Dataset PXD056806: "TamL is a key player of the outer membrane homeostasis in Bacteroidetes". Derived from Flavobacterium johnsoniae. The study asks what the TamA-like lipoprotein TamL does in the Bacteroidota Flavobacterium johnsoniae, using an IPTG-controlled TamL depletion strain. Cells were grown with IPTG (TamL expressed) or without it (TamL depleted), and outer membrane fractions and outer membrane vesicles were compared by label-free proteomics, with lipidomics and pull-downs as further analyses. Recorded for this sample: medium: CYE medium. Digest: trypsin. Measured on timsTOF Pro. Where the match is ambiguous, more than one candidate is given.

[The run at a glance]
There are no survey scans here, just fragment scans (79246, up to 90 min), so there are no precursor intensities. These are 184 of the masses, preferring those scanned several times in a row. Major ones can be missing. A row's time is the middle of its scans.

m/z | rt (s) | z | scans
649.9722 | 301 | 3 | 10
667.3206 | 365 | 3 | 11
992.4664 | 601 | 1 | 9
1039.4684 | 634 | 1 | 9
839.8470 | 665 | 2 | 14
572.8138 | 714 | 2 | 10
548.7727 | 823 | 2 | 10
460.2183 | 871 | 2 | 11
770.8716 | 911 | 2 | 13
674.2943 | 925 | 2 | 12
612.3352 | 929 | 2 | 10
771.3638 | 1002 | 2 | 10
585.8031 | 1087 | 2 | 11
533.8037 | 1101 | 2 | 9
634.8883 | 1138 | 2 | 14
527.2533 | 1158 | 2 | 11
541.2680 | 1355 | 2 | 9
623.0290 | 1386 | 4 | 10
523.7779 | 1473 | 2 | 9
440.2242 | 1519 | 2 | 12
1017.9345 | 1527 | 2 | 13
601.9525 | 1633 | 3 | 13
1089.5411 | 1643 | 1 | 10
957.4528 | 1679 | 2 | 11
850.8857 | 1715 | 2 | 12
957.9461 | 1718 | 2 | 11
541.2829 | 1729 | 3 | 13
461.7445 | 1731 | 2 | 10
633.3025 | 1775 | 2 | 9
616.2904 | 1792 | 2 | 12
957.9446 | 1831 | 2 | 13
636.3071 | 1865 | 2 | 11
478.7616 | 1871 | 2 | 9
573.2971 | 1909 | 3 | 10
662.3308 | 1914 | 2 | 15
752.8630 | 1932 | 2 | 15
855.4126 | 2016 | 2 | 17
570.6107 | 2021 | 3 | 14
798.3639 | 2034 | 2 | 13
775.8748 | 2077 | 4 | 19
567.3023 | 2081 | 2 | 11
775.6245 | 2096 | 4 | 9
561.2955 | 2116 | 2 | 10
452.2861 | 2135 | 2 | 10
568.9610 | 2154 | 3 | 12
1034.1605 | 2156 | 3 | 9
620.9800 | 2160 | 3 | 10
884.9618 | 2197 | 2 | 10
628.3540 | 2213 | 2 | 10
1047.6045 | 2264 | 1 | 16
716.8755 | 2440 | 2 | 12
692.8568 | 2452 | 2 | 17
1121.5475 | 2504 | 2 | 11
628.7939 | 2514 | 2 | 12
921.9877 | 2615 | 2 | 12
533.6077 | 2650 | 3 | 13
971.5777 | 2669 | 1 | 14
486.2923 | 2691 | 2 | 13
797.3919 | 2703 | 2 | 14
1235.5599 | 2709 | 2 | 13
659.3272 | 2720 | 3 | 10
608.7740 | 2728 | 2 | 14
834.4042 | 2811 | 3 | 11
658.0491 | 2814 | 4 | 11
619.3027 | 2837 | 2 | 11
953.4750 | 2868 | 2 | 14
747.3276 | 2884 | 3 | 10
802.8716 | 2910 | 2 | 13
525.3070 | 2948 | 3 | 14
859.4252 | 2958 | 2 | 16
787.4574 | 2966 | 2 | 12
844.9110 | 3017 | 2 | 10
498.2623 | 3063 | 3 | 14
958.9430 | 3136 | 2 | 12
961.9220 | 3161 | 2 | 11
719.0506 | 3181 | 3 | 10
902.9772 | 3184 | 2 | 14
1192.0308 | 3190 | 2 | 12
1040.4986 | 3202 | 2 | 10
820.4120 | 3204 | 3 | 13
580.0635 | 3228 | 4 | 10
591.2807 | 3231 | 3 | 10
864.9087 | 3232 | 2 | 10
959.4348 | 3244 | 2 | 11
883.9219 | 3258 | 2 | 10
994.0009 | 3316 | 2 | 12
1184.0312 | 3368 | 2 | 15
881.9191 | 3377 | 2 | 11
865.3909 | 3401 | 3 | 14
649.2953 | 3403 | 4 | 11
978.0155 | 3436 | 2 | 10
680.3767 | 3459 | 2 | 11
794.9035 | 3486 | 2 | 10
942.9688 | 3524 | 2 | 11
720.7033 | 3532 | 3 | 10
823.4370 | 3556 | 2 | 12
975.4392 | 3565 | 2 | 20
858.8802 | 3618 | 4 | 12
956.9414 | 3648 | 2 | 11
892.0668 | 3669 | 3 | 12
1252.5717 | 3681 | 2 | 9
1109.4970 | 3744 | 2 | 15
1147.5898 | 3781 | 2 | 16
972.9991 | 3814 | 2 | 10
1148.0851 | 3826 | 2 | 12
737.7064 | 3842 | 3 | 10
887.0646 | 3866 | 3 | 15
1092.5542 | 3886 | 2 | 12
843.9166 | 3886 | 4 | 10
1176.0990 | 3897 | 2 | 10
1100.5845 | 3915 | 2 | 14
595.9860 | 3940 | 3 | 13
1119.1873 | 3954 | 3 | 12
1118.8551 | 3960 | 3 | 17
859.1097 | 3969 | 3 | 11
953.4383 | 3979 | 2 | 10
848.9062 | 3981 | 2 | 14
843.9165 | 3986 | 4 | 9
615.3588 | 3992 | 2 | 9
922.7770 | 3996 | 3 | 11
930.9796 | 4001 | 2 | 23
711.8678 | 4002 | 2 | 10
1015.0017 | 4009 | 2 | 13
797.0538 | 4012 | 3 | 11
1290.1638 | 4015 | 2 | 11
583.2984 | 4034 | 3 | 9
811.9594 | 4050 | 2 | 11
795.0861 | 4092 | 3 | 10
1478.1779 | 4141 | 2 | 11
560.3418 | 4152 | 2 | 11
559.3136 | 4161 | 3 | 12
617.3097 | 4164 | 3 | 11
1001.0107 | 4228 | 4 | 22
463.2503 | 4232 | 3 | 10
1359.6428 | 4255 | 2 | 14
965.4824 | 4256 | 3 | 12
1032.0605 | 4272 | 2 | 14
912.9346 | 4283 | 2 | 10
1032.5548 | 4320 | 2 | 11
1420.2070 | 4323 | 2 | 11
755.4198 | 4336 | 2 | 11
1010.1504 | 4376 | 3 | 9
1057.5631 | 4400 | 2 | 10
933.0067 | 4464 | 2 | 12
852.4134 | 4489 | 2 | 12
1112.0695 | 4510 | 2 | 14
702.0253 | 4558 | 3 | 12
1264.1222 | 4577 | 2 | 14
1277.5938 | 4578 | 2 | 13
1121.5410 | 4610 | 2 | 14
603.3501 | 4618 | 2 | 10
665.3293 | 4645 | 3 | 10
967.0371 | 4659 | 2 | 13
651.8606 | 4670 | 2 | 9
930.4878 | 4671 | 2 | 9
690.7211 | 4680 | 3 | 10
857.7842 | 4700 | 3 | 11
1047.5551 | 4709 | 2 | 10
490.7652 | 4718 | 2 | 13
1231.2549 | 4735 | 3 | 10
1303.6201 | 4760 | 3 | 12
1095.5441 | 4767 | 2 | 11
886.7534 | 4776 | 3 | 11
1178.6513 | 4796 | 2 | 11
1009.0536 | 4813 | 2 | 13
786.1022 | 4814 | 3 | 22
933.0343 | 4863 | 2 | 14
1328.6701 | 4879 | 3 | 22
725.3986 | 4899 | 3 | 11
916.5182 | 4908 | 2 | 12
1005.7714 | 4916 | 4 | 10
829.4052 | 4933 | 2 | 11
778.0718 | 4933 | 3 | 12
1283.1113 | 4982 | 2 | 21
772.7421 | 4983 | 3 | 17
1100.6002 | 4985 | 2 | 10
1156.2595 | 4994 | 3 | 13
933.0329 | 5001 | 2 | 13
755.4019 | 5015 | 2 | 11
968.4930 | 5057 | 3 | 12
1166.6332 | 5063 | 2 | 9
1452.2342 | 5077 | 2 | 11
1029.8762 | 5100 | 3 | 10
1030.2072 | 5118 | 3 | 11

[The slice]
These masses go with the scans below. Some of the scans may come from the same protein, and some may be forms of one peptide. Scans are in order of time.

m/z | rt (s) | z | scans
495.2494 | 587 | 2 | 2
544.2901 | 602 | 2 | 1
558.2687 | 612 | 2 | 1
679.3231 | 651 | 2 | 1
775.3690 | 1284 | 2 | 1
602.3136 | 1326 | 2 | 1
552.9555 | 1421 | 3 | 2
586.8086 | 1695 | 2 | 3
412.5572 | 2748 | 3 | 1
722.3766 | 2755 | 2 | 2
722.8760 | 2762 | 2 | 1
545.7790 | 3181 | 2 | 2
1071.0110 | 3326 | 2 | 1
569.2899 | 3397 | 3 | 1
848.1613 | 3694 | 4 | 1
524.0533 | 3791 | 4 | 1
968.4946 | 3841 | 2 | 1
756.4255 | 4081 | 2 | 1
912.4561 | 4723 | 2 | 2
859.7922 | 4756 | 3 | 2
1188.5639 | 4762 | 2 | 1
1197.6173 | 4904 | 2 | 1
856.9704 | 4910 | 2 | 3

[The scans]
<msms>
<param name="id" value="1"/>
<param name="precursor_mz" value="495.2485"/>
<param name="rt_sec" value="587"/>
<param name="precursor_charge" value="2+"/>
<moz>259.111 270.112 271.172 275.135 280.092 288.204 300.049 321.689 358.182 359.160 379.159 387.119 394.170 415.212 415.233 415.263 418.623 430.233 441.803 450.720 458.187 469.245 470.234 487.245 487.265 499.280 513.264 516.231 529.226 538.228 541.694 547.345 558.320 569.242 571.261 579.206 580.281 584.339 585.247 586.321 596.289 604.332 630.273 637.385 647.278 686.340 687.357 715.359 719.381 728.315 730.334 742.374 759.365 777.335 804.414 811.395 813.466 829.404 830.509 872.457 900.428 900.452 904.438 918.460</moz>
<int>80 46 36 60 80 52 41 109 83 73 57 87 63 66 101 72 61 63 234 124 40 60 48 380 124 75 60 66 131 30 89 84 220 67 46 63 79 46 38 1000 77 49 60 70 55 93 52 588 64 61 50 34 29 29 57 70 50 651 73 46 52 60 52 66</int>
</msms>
Possible identities:
* KAATDVENAA	98%
Source protein: Late embryogenesis abundant protein (SAMN05444388_101126, A0A1M6RQP1)
Annotation: b3+ at 271.172 | y3+ at 275.135 | b7++ at 358.182 | b8++ at 415.212 | b9++ at 450.720 | internal-DVEN at 458.187 | b5-H2O+ at 469.245 | b5-NH3+ at 470.234 | b5+ at 487.245 | a6+ at 558.320 | b6+ at 586.321 | b7+ at 715.359 | b8-H2O+ at 811.395 | b8+ at 829.404 | b9+ at 900.452

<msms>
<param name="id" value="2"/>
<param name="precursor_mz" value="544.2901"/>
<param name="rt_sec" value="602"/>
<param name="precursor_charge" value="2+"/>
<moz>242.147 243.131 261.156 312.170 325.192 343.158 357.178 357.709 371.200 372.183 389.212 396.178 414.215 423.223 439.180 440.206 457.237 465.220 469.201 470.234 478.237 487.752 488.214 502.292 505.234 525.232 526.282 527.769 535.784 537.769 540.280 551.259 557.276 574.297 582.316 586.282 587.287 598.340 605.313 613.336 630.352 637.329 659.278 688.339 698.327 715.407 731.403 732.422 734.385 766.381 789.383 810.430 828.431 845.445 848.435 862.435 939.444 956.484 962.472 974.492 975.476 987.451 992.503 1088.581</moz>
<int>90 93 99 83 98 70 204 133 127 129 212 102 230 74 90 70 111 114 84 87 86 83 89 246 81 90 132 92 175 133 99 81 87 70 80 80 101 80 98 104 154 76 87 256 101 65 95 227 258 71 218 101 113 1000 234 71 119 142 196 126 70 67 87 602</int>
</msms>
Possible identities:
* LENTQIQNK	99%
Source protein: NADH-quinone oxidoreductase subunit C (nuoC, A0A1M5H5C4)
Annotation: b2+ at 243.131 | y2+ at 261.156 | b3+ at 357.178 | y3-H2O+ at 371.200 | y3-NH3+ at 372.183 | y3+ at 389.212 | y7-H2O++ at 414.215 | y7++ at 423.223 | b4-H2O+ at 440.206 | internal-NTQI at 457.237 | y8++ at 487.752 | y4+ at 502.292 | precursor-NH3++ at 535.784 | b5+ at 586.282 | y5-NH3+ at 613.336 | y5+ at 630.352 | y6+ at 731.403 | y7-NH3+ at 828.431 | y7+ at 845.445 | y8-H2O+ at 956.484 | y8+ at 974.492

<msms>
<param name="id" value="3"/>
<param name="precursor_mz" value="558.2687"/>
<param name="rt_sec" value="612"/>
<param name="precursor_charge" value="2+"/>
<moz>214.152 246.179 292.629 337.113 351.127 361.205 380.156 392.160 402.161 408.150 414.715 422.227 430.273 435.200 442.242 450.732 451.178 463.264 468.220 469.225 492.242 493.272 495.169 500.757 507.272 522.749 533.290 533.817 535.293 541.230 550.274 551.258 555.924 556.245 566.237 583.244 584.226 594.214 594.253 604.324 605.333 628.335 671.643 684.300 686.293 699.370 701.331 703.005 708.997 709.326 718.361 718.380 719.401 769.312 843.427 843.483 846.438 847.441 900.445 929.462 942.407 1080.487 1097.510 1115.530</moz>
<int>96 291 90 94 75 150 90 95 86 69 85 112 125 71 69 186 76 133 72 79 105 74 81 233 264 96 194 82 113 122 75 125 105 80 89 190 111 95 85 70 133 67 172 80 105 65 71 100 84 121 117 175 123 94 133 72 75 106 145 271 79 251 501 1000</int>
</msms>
Possible identities:
* DAT(-18.01)QNAATDVK	85%
* anything else	15%
Source protein: Late embryogenesis abundant protein (SAMN05444388_101126, A0A1M6RQP1)
Annotation: y2+ at 246.179 | y3+ at 361.205 | b4-H2O+ at 380.156 | y8-H2O++ at 414.715 | y10-NH3++ at 492.242 | y10++ at 500.757 | y5+ at 533.290 | b6+ at 583.244 | y6+ at 604.324 | y7-NH3+ at 701.331 | y7+ at 718.380 | y8+ at 846.438 | y9+ at 929.462 | precursor+ at 1115.530

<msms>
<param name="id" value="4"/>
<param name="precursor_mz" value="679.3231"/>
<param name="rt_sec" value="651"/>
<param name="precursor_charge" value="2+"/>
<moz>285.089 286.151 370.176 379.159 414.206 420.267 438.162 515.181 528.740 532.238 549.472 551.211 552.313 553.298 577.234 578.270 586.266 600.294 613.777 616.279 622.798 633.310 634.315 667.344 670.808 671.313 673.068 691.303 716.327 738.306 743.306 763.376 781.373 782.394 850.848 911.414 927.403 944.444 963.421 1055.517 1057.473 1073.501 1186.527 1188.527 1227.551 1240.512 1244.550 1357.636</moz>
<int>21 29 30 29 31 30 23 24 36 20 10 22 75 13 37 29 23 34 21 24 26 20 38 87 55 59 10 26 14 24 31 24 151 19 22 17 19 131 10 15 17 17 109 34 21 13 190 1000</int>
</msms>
Possible identities:
* LGNEYNDNKYK	99%
Source protein: Outer membrane efflux protein (Fjoh_4293, A5FBX4)
Annotation: b4+ at 414.206 | y8-NH3++ at 528.740 | y4+ at 552.313 | y10-H2O++ at 613.777 | y5+ at 667.344 | precursor-NH3++ at 670.808 | precursor-NH3++ M+1 at 671.313 | b6+ at 691.303 | y6-H2O+ at 763.376 | y6+ at 781.373 | y7-NH3+ at 927.403 | y7+ at 944.444 | y8+ at 1073.501 | y10-NH3+ at 1227.551 | y10+ at 1244.550 | precursor+ at 1357.636

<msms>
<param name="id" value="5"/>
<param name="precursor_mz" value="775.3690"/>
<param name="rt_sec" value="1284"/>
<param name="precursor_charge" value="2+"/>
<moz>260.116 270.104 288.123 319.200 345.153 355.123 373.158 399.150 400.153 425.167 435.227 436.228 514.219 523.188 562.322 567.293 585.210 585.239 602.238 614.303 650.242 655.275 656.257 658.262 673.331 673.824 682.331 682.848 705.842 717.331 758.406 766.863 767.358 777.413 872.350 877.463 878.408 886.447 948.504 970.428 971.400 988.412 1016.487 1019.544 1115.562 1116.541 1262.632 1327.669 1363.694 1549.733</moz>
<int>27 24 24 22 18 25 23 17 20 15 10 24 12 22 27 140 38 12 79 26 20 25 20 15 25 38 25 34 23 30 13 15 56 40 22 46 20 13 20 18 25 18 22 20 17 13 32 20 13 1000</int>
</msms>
Possible identities:
* DATQ(+0.98)NAATDVKDATK	99%
Source protein: Late embryogenesis abundant protein (SAMN05444388_101126, A0A1M6RQP1)
Annotation: b3-H2O+ at 270.104 | b3+ at 288.123 | y3+ at 319.200 | b4-H2O+ at 399.150 | y5+ at 562.322 | y11++ at 567.293 | b6-NH3+ at 585.210 | b6+ at 602.238 | b7-H2O+ at 655.275 | b7-NH3+ at 656.257 | y13-H2O++ at 673.331 | y13-NH3++ at 673.824 | y13++ at 682.331 | y7-H2O+ at 758.406 | precursor-NH3++ at 766.863 | y8+ at 877.463 | y9+ at 948.504 | b10-H2O+ at 970.428 | b10-NH3+ at 971.400 | b10+ at 988.412 | y10+ at 1019.544 | y11-H2O+ at 1115.562 | y11-NH3+ at 1116.541 | y12+ at 1262.632 | y13+ at 1363.694 | precursor+ at 1549.733

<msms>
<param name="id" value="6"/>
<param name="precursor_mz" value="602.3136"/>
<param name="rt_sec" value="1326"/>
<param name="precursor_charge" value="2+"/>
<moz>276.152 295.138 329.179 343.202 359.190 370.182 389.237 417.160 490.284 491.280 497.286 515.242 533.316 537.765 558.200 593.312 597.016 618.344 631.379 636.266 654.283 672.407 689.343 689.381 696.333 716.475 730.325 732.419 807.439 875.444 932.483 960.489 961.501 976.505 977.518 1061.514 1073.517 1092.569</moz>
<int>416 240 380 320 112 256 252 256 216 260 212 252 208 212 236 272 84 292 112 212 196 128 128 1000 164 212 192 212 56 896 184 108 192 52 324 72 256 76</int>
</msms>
Possible identities:
* LNTGEAQTELK	99%
Source protein: Ribosomal protein S18 acetylase RimI (SAMN05444388_104285, A0A1M5MTQ0)
Annotation: b3+ at 329.179 | y3+ at 389.237 | y4+ at 490.284 | b5+ at 515.242 | precursor-H2O++ at 593.312 | y5+ at 618.344 | y6+ at 689.381 | b7-H2O+ at 696.333 | y8+ at 875.444 | y9+ at 976.505 | y10-NH3+ at 1073.517

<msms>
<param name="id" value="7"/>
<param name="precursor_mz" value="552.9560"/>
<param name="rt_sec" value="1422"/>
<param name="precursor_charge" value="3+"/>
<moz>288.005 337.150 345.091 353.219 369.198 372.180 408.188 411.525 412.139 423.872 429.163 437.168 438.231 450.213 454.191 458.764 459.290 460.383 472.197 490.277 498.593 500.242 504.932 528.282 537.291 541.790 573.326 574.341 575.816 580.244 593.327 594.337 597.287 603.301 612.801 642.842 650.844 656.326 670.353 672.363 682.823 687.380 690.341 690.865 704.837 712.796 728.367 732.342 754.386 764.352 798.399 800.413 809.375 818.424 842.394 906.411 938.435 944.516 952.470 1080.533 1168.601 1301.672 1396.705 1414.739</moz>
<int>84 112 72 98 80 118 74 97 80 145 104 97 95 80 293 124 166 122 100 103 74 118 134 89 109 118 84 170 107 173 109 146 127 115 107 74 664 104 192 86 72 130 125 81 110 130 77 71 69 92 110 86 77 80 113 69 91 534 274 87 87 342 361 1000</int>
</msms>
Possible identities:
* EINDLQKENNALQK	99%
Source protein: Outer membrane efflux protein (Fjoh_4293, A5FBX4)
Annotation: b4-H2O+ at 454.191 | y4+ at 459.290 | b4+ at 472.197 | internal-QKEN at 500.242 | y9-NH3++ at 528.282 | y5+ at 573.326 | y10++ at 593.327 | y11++ at 650.844 | y6-NH3+ at 670.353 | y6+ at 687.380 | y7-H2O+ at 798.399 | y8+ at 944.516 | b8-H2O+ at 952.470 | y12-H2O+ at 1396.705 | y12+ at 1414.739

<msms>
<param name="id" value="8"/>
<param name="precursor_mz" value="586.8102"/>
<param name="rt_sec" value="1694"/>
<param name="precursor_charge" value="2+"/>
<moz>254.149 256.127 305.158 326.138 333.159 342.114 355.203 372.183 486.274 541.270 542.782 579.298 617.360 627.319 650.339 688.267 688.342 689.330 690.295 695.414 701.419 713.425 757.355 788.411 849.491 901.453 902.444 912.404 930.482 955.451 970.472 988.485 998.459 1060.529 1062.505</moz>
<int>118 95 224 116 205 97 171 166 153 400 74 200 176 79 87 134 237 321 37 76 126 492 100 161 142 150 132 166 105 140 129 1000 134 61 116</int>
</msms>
Possible identities:
* AISNVFGEHAK	99%
Source protein: 3-oxoacyl-[acyl-carrier-protein] synthase 2 (SAMN05444388_101803, A0A1M5HCY0)
Annotation: b3-H2O+ at 254.149 | y3+ at 355.203 | y5+ at 541.270 | y10-NH3++ at 542.782 | y6+ at 688.342 | y8+ at 901.453 | b9+ at 955.451 | y9-H2O+ at 970.472 | y9+ at 988.485

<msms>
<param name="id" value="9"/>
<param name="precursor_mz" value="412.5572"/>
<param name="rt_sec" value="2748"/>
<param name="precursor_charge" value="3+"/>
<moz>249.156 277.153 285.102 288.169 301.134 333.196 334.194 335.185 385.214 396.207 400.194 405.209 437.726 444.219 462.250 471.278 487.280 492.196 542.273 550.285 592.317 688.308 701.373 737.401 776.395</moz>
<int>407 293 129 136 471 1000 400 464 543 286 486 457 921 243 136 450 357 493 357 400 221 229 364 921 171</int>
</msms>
Possible identities:
* VVYHYIQWK	90%
Source protein: Candidate deacetylase Carbohydrate esterase family 14 (Fjoh_4717, A5FAR1)
Annotation: y2+ at 333.196 | y6++ at 437.726 | y3-NH3+ at 444.219 | internal-HYIQ at 542.273 | y5+ at 737.401

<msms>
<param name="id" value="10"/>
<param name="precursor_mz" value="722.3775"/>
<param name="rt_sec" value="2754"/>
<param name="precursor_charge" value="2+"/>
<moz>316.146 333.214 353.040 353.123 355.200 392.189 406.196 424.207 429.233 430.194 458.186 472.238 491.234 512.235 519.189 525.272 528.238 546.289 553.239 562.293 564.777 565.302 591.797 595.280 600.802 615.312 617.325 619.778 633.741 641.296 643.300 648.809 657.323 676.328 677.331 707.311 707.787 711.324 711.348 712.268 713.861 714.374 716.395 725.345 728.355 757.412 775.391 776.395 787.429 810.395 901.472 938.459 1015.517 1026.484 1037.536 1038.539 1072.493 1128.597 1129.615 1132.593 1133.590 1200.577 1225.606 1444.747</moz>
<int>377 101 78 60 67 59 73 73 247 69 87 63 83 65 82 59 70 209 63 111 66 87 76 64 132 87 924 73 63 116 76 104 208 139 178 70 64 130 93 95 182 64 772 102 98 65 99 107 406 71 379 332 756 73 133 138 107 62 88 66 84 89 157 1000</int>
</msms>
Possible identities:
* SLDINNAVANEGVK	99%
Source protein: Succinylglutamate desuccinylase/aspartoacylase (Fjoh_0725, A5FM02)
Annotation: b3+ at 316.146 | b4+ at 429.233 | b5-H2O+ at 525.272 | y5+ at 546.289 | y6+ at 617.325 | b6+ at 657.323 | b7-NH3+ at 711.324 | precursor-NH3++ at 713.861 | y7+ at 716.395 | b7+ at 728.355 | y8+ at 787.429 | b8-NH3+ at 810.395 | y9+ at 901.472 | y10+ at 1015.517 | y11+ at 1128.597 | y12-H2O+ at 1225.606
Probable second peptide in the scan: LEYVYVNDNVSK, 2+, precursor 721.86. Ions: y3+ at 333.214 | b3+ at 406.196 | y6+ at 676.328 | y7+ at 775.391 | y8+ at 938.459

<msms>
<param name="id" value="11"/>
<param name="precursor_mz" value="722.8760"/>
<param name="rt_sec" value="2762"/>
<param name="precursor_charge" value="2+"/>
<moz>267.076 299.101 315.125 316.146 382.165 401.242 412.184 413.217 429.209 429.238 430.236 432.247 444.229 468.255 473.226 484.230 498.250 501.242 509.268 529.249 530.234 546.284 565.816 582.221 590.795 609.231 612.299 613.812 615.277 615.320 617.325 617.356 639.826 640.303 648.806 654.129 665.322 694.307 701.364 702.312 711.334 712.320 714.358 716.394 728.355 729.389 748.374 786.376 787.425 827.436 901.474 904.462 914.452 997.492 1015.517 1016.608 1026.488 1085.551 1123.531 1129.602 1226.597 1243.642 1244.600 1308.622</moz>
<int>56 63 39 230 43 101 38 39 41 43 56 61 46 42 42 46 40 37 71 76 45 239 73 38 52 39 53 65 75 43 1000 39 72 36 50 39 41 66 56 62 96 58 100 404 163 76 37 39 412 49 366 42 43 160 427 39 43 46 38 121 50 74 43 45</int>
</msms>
Possible identities:
* SLDINNAVANEGVK as its M+1 isotope	90%
Source protein: Succinylglutamate desuccinylase/aspartoacylase (Fjoh_0725, A5FM02)
Annotation: b3+ at 316.146 | a4+ at 401.242 | internal-INNA at 413.217 | b4+ at 429.238 | y4+ at 432.247 | y5+ at 546.284 | y12-NH3++ at 613.812 | y6+ at 617.325 | b6-NH3+ at 640.303 | b7-NH3+ at 711.334 | y7+ at 716.394 | b7+ at 728.355 | y8+ at 787.425 | b8+ at 827.436 | y9+ at 901.474 | y10-H2O+ at 997.492 | y10+ at 1015.517 | b11-H2O+ at 1123.531 | y12-NH3+ at 1226.597 | y12+ at 1243.642

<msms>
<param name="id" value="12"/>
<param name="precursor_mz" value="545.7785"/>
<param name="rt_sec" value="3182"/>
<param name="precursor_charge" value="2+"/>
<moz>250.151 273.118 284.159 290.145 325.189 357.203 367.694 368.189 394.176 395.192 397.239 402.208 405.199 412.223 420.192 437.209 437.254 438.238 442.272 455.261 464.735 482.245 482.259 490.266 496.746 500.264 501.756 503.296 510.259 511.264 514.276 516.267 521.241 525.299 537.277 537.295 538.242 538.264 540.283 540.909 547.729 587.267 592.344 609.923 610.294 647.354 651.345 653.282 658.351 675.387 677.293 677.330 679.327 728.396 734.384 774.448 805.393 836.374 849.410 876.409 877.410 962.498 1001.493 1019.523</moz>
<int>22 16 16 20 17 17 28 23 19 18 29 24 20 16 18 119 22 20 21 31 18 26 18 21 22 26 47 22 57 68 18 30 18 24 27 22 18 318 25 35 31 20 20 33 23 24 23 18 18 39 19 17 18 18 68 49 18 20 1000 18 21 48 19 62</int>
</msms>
Possible identities:
* AGIDT(-18.01)ITFDR	90%
Source protein: Large ribosomal subunit protein uL18 (rplR, A0A1J7CP06)
Annotation: y2-NH3+ at 273.118 | y2+ at 290.145 | y6++ at 367.694 | y3-NH3+ at 420.192 | y3+ at 437.209 | y9-NH3++ at 501.756 | y9++ at 510.259 | y4-NH3+ at 521.241 | precursor-NH3++ at 537.277 | y4+ at 538.264 | y5+ at 651.345 | y6+ at 734.384 | y7+ at 849.410 | y8+ at 962.498 | y9-H2O+ at 1001.493 | y9+ at 1019.523

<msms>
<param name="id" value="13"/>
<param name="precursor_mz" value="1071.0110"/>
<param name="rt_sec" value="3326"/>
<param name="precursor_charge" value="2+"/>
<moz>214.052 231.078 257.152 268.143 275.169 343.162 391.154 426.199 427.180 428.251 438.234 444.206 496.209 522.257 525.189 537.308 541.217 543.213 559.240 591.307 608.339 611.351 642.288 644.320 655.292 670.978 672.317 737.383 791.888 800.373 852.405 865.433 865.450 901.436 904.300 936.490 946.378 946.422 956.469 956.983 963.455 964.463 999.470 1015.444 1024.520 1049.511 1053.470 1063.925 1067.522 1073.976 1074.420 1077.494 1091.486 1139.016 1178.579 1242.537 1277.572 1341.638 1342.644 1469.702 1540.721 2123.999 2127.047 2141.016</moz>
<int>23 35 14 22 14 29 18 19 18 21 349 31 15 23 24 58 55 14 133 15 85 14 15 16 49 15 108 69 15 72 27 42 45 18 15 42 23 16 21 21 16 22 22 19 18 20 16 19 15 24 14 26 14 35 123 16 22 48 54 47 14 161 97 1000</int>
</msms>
Possible identities:
* DNLTDLQYNQAQEAVYQK	99%
Source protein: Outer membrane efflux protein (Fjoh_4293, A5FBX4)
Annotation: y2+ at 275.169 | b3+ at 343.162 | b4-H2O+ at 426.199 | b4-NH3+ at 427.180 | y3+ at 438.234 | b4+ at 444.206 | y4+ at 537.308 | b5-H2O+ at 541.217 | b5+ at 559.240 | y5-NH3+ at 591.307 | y5+ at 608.339 | a6+ at 644.320 | b6-NH3+ at 655.292 | b6+ at 672.317 | y6+ at 737.383 | y13++ at 791.888 | b7+ at 800.373 | y7+ at 865.433 | y8+ at 936.490 | b8-NH3+ at 946.422 | y16++ at 956.469 | b8+ at 963.455 | b9+ at 1077.494 | y10+ at 1178.579 | y11+ at 1341.638 | y11+ M+1 at 1342.644 | y12+ at 1469.702 | precursor+ at 2141.016

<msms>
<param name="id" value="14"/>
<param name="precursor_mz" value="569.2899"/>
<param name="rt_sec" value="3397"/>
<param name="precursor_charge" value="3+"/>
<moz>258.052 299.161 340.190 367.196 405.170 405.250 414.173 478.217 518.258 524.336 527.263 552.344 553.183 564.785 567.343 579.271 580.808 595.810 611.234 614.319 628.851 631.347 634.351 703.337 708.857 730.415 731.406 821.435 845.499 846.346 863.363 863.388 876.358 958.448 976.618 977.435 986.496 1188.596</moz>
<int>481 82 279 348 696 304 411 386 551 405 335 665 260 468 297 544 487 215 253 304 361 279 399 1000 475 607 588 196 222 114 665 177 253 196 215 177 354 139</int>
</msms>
Possible identities:
* YKPEIVLC(+57.02)NAIDDR	99%
Source protein: Candidate deacetylase Carbohydrate esterase family 14 (Fjoh_4717, A5FAR1)
Annotation: y3+ at 405.170 | b4+ at 518.258 | b5-NH3+ at 614.319 | b5+ at 631.347 | y6+ at 703.337 | b12++ at 708.857 | b6+ at 730.415 | y7-NH3+ at 846.346 | y7+ at 863.363 | y8-H2O+ at 958.448 | b8-NH3+ at 986.496 | b10+ at 1188.596

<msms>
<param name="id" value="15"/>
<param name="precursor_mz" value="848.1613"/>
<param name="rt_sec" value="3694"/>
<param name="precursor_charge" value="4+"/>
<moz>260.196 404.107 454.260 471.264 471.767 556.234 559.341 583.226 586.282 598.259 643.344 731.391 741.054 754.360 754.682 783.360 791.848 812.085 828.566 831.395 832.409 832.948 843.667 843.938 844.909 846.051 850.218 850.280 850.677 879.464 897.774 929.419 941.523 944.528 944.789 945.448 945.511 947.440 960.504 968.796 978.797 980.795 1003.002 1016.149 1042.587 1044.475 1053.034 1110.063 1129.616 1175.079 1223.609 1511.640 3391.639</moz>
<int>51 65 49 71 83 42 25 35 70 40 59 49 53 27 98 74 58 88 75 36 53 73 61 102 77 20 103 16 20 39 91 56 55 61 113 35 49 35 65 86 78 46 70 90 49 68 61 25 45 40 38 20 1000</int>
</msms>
Possible identities:
* NTLKDAGMNPEDVDHINTHGTSTPLGDVAELK	90%
Source protein: 3-oxoacyl-[acyl-carrier-protein] synthase 2 (SAMN05444388_101803, A0A1M5HCY0)
Annotation: y2+ at 260.196 | y9++ at 471.264 | y9++ M+1 at 471.767 | y5+ at 559.341 | b11++ at 586.282 | b6+ at 643.344 | y7+ at 731.391 | b21+++ at 754.360 | b22+++ at 783.360 | b8+ at 831.395 | precursor-H2O++++ at 843.667 | y9+ at 941.523 | b9+ at 945.448 | y19++ at 1003.002 | y10+ at 1042.587 | y21++ at 1110.063 | y11+ at 1129.616

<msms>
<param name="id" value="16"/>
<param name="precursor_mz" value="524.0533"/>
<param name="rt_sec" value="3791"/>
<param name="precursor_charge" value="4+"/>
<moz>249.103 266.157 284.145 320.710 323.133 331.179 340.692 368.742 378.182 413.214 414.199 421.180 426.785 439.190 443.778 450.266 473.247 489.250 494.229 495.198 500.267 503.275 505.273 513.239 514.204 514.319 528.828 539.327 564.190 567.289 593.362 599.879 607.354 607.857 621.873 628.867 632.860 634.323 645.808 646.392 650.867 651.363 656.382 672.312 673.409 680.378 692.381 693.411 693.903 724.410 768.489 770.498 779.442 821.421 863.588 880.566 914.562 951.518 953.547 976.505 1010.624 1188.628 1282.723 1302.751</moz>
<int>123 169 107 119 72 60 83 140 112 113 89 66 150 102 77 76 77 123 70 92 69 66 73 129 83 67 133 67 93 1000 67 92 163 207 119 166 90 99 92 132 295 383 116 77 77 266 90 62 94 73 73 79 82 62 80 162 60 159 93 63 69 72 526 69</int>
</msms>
Possible identities:
* KNSKPLVIFGESILPGEHK	90%
Source protein: Succinylglutamate desuccinylase/aspartoacylase (Fjoh_0725, A5FM02)
Annotation: y5++ at 284.145 | y6++ at 340.692 | y3+ at 413.214 | y9++ at 505.273 | b9++ at 514.319 | y5+ at 567.289 | b11++ at 607.354 | b11++ M+1 at 607.857 | b12++ at 650.867 | y6+ at 680.378 | b8+ at 880.566 | b12-H2O+ at 1282.723

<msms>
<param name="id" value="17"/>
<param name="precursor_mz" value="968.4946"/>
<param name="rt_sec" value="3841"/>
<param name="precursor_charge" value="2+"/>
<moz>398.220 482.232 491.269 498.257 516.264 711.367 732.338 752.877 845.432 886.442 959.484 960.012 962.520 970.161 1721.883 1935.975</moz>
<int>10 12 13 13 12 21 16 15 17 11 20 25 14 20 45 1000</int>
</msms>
Possible identities:
* VDSLTTDIEEVKDSAVSK	90%
Source protein: Late embryogenesis abundant protein (SAMN05444388_101126, A0A1M6RQP1)
Annotation: b5-H2O+ at 498.257 | b5+ at 516.264 | b7+ at 732.338 | y14-NH3++ at 752.877 | b8+ at 845.432 | b17-H2O++ at 886.442 | precursor-H2O++ at 959.484 | y9+ at 962.520 | y16+ at 1721.883 | precursor+ at 1935.975

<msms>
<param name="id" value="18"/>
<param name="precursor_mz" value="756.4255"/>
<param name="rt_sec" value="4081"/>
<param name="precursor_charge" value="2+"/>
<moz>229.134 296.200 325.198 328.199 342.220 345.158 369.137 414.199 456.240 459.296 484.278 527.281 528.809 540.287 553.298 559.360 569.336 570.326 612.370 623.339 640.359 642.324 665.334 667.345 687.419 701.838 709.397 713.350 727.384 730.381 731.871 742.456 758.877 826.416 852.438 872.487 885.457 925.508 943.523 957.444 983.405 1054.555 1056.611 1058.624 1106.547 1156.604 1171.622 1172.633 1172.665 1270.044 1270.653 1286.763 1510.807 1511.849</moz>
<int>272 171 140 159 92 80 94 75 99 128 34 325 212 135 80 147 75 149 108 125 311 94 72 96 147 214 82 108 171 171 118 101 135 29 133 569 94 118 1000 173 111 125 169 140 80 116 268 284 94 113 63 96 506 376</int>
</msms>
Possible identities:
* LNIDIADAQVIQAK	90%
Source protein: Outer membrane efflux protein (Fjoh_4293, A5FBX4)
Annotation: y3-H2O+ at 328.199 | internal-DAQV at 414.199 | b4+ at 456.240 | y4+ at 459.296 | y10++ at 528.809 | b5+ at 569.336 | a6+ at 612.370 | b6-NH3+ at 623.339 | b6+ at 640.359 | b8+ at 826.416 | y8+ at 872.487 | y9-H2O+ at 925.508 | y9+ at 943.523 | y10+ at 1056.611 | y11+ at 1171.622 | y11+ M+1 at 1172.633 | precursor+ at 1511.849

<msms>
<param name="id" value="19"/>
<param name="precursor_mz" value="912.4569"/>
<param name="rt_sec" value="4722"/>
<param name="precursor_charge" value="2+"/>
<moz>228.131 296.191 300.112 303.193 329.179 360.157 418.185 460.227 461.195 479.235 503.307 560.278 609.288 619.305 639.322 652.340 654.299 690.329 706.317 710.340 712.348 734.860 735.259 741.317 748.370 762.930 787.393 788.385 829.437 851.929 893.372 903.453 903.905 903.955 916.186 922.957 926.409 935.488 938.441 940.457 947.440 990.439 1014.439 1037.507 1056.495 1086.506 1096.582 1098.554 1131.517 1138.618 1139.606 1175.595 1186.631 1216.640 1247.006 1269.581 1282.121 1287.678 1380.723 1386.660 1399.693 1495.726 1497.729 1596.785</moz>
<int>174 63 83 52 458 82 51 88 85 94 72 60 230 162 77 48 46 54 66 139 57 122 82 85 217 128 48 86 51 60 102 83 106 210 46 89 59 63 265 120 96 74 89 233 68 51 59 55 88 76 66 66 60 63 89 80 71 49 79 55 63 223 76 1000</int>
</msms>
Possible identities:
* NITPDFVVDITGFEEK	90%
Source protein: Candidate deacetylase Carbohydrate esterase family 14 (Fjoh_4717, A5FAR1)
Annotation: b2+ at 228.131 | b3+ at 329.179 | y10-NH3++ at 560.278 | y5+ at 609.288 | y6+ at 710.340 | y13++ at 748.370 | b7+ at 787.393 | precursor-H2O++ at 903.453 | precursor-NH3++ at 903.955 | y8+ at 938.441 | y9+ at 1037.507 | b10-H2O+ at 1096.582 | y13+ at 1495.726 | y14+ at 1596.785

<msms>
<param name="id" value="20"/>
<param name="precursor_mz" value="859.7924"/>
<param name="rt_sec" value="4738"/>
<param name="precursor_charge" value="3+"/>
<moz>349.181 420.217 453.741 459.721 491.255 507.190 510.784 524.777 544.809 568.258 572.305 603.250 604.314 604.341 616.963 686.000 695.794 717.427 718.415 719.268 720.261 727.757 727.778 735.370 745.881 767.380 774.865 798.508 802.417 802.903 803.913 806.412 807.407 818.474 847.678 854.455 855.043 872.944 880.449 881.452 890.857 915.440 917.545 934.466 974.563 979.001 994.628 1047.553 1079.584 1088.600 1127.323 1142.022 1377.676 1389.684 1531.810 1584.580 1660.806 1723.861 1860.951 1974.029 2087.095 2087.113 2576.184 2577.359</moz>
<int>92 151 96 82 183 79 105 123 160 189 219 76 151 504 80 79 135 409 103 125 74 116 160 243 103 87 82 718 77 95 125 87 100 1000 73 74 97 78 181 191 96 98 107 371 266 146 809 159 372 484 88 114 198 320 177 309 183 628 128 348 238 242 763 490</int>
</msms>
Possible identities:
* SNKEIYAQLIDDVNGVTILAASSR	99%
Source protein: Large ribosomal subunit protein uL18 (rplR, A0A1J7CP06)
Annotation: y3+ at 349.181 | y4+ at 420.217 | y5+ at 491.255 | y11++ at 544.809 | b5+ at 572.305 | y6+ at 604.341 | y7+ at 717.427 | b6+ at 735.370 | b14++ at 802.417 | b7+ at 806.412 | y8+ at 818.474 | b16++ at 880.449 | y9+ at 917.545 | b8+ at 934.466 | y10+ at 974.563 | b18-NH3++ at 979.001 | b9+ at 1047.553 | b20++ at 1079.584 | y11+ at 1088.600 | b15+ at 1660.806 | b17+ at 1860.951 | b18+ at 1974.029 | b19+ at 2087.095 | precursor+ at 2577.359

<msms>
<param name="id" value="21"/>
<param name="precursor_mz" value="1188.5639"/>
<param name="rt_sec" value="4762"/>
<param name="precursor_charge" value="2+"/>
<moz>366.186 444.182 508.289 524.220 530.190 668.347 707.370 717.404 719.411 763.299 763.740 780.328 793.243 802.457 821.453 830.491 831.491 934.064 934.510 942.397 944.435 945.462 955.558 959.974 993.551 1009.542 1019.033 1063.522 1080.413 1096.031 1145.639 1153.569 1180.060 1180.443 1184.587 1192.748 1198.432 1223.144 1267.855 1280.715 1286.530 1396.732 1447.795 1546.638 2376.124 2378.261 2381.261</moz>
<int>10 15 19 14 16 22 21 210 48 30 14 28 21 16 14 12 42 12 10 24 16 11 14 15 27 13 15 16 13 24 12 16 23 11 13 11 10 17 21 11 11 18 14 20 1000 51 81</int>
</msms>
Possible identities:
* QGAGFFGDSNDTSVYLPANFLR	90%
Source protein: Putative ABC transport system permease protein (SAMN05444388_101482, A0A1M6QUW8)
Annotation: b5-NH3+ at 444.182 | y6+ at 717.404 | b8-NH3+ at 763.299 | b8+ at 780.328 | y7+ at 830.491 | y8+ at 993.551 | y20++ at 1096.031 | precursor-NH3++ at 1180.060 | b12-NH3+ at 1180.443 | y11+ at 1280.715 | b15+ at 1546.638 | precursor+ at 2376.124

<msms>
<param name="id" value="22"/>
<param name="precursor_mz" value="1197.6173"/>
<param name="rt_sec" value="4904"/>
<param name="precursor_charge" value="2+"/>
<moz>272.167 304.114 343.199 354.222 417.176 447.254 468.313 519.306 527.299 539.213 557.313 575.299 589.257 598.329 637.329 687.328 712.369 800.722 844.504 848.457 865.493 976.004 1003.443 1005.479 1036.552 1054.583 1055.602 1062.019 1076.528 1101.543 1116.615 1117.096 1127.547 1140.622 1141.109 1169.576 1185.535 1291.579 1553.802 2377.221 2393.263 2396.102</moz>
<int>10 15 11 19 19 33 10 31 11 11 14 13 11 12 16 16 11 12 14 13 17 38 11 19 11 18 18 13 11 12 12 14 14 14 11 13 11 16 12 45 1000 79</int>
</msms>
Possible identities:
* INWIANEYFSTPEEALNIIR as its M+1 isotope	60%
* anything else	40%
Source protein: 3-hydroxy-3-methylglutaryl coenzyme A reductase (SAMN05444388_101523, A0A1M5GR14), if the peptide is right
Annotation: b4+ at 527.299 | b5+ at 598.329 | b6+ at 712.369 | y9+ at 1054.583

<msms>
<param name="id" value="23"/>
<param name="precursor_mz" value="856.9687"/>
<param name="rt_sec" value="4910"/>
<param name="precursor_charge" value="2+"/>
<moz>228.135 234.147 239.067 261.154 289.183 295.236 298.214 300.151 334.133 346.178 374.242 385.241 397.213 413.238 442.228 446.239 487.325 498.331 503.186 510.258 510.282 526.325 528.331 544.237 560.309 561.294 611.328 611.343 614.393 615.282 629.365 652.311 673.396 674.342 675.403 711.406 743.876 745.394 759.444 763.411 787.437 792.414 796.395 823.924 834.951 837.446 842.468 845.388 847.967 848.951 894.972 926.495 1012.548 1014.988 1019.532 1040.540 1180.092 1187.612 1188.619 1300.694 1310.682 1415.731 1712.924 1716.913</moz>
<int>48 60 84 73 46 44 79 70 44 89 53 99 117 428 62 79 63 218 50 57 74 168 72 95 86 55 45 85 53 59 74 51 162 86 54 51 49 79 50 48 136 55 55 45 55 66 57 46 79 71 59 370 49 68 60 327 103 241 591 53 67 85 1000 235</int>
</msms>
Possible identities:
* LLADIFNAPFTLYSK	98%
Source protein: Succinylglutamate desuccinylase/aspartoacylase (Fjoh_0725, A5FM02)
Annotation: y2+ at 234.147 | b3+ at 298.214 | internal-PFT at 346.178 | y3+ at 397.213 | b4+ at 413.238 | internal-IFNA at 446.239 | a5+ at 498.331 | y4+ at 510.282 | b5+ at 526.325 | y5+ at 611.343 | b6+ at 673.396 | y13++ at 743.876 | a7+ at 759.444 | b7+ at 787.437 | y7-H2O+ at 837.446 | precursor-H2O++ at 847.967 | y8+ at 926.495 | y9+ at 1040.540 | y10+ at 1187.612 | y11+ at 1300.694 | y12+ at 1415.731 | precursor+ at 1712.924

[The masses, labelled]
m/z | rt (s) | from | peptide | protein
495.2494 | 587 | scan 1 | KAATDVENAA | Late embryogenesis abundant protein (A0A1M6RQP1)
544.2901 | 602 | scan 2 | LENTQIQNK | nuoC
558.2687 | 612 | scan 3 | DAT(-18.01)QNAATDVK | Late embryogenesis abundant protein (A0A1M6RQP1)
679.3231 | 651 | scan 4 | LGNEYNDNKYK | Outer membrane efflux protein (A5FBX4)
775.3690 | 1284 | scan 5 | DATQ(+0.98)NAATDVKDATK | Late embryogenesis abundant protein (A0A1M6RQP1)
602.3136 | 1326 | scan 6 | LNTGEAQTELK | Ribosomal protein S18 acetylase RimI (A0A1M5MTQ0)
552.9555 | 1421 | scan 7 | EINDLQKENNALQK | Outer membrane efflux protein (A5FBX4)
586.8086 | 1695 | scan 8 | AISNVFGEHAK | 3-oxoacyl-[acyl-carrier-protein] synthase 2 (A0A1M5HCY0)
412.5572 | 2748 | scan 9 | VVYHYIQWK | Candidate deacetylase Carbohydrate esterase family 14 (A5FAR1)
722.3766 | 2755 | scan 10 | SLDINNAVANEGVK | Succinylglutamate desuccinylase/aspartoacylase (A5FM02)
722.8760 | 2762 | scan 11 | SLDINNAVANEGVK as its M+1 isotope | Succinylglutamate desuccinylase/aspartoacylase (A5FM02)
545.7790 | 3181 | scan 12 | AGIDT(-18.01)ITFDR | rplR
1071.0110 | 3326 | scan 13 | DNLTDLQYNQAQEAVYQK | Outer membrane efflux protein (A5FBX4)
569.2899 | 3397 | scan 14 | YKPEIVLC(+57.02)NAIDDR | Candidate deacetylase Carbohydrate esterase family 14 (A5FAR1)
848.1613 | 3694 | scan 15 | NTLKDAGMNPEDVDHINTHGTSTPLGDVAELK | 3-oxoacyl-[acyl-carrier-protein] synthase 2 (A0A1M5HCY0)
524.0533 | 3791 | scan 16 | KNSKPLVIFGESILPGEHK | Succinylglutamate desuccinylase/aspartoacylase (A5FM02)
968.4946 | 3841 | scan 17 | VDSLTTDIEEVKDSAVSK | Late embryogenesis abundant protein (A0A1M6RQP1)
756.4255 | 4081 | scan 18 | LNIDIADAQVIQAK | Outer membrane efflux protein (A5FBX4)
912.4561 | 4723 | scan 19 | NITPDFVVDITGFEEK | Candidate deacetylase Carbohydrate esterase family 14 (A5FAR1)
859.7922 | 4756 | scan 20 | SNKEIYAQLIDDVNGVTILAASSR | rplR
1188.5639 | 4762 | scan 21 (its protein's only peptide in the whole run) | QGAGFFGDSNDTSVYLPANFLR | Putative ABC transport system permease protein (A0A1M6QUW8) (rests on one peptide)
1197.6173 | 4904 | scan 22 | INWIANEYFSTPEEALNIIR as its M+1 isotope (uncertain) | 3-hydroxy-3-methylglutaryl coenzyme A reductase (A0A1M5GR14), if the peptide is right
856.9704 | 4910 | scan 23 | LLADIFNAPFTLYSK | Succinylglutamate desuccinylase/aspartoacylase (A5FM02)

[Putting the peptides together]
- Scans 1, 3, 5 and 17: 4 peptides of Late embryogenesis abundant protein (SAMN05444388_101126, A0A1M6RQP1). These scans cover residues 39-56 and 66-90 of its 132 residues.
- Scans 4, 7, 13 and 18: 4 peptides of Outer membrane efflux protein (Fjoh_4293, A5FBX4). These scans cover residues 34-47, 128-145, 184-197 and 249-259 of its 412 residues.
- Scans 8 and 15: 2 peptides of 3-oxoacyl-[acyl-carrier-protein] synthase 2 (SAMN05444388_101803, A0A1M5HCY0). These scans cover residues 287-329 of its 417 residues.
- Scans 9, 14 and 19: 3 peptides of Candidate deacetylase Carbohydrate esterase family 14 (Fjoh_4717, A5FAR1). These scans cover residues 95-108 and 147-171 of its 238 residues.
- Scans 10, 11, 16 and 23: 3 peptides of Succinylglutamate desuccinylase/aspartoacylase (Fjoh_0725, A5FM02). These scans cover residues 2-20, 166-180 and 205-218 of its 326 residues.
- Scans 12 and 20: 2 peptides of Large ribosomal subunit protein uL18 (rplR, A0A1J7CP06). These scans cover residues 34-57 and 84-93 of its 116 residues.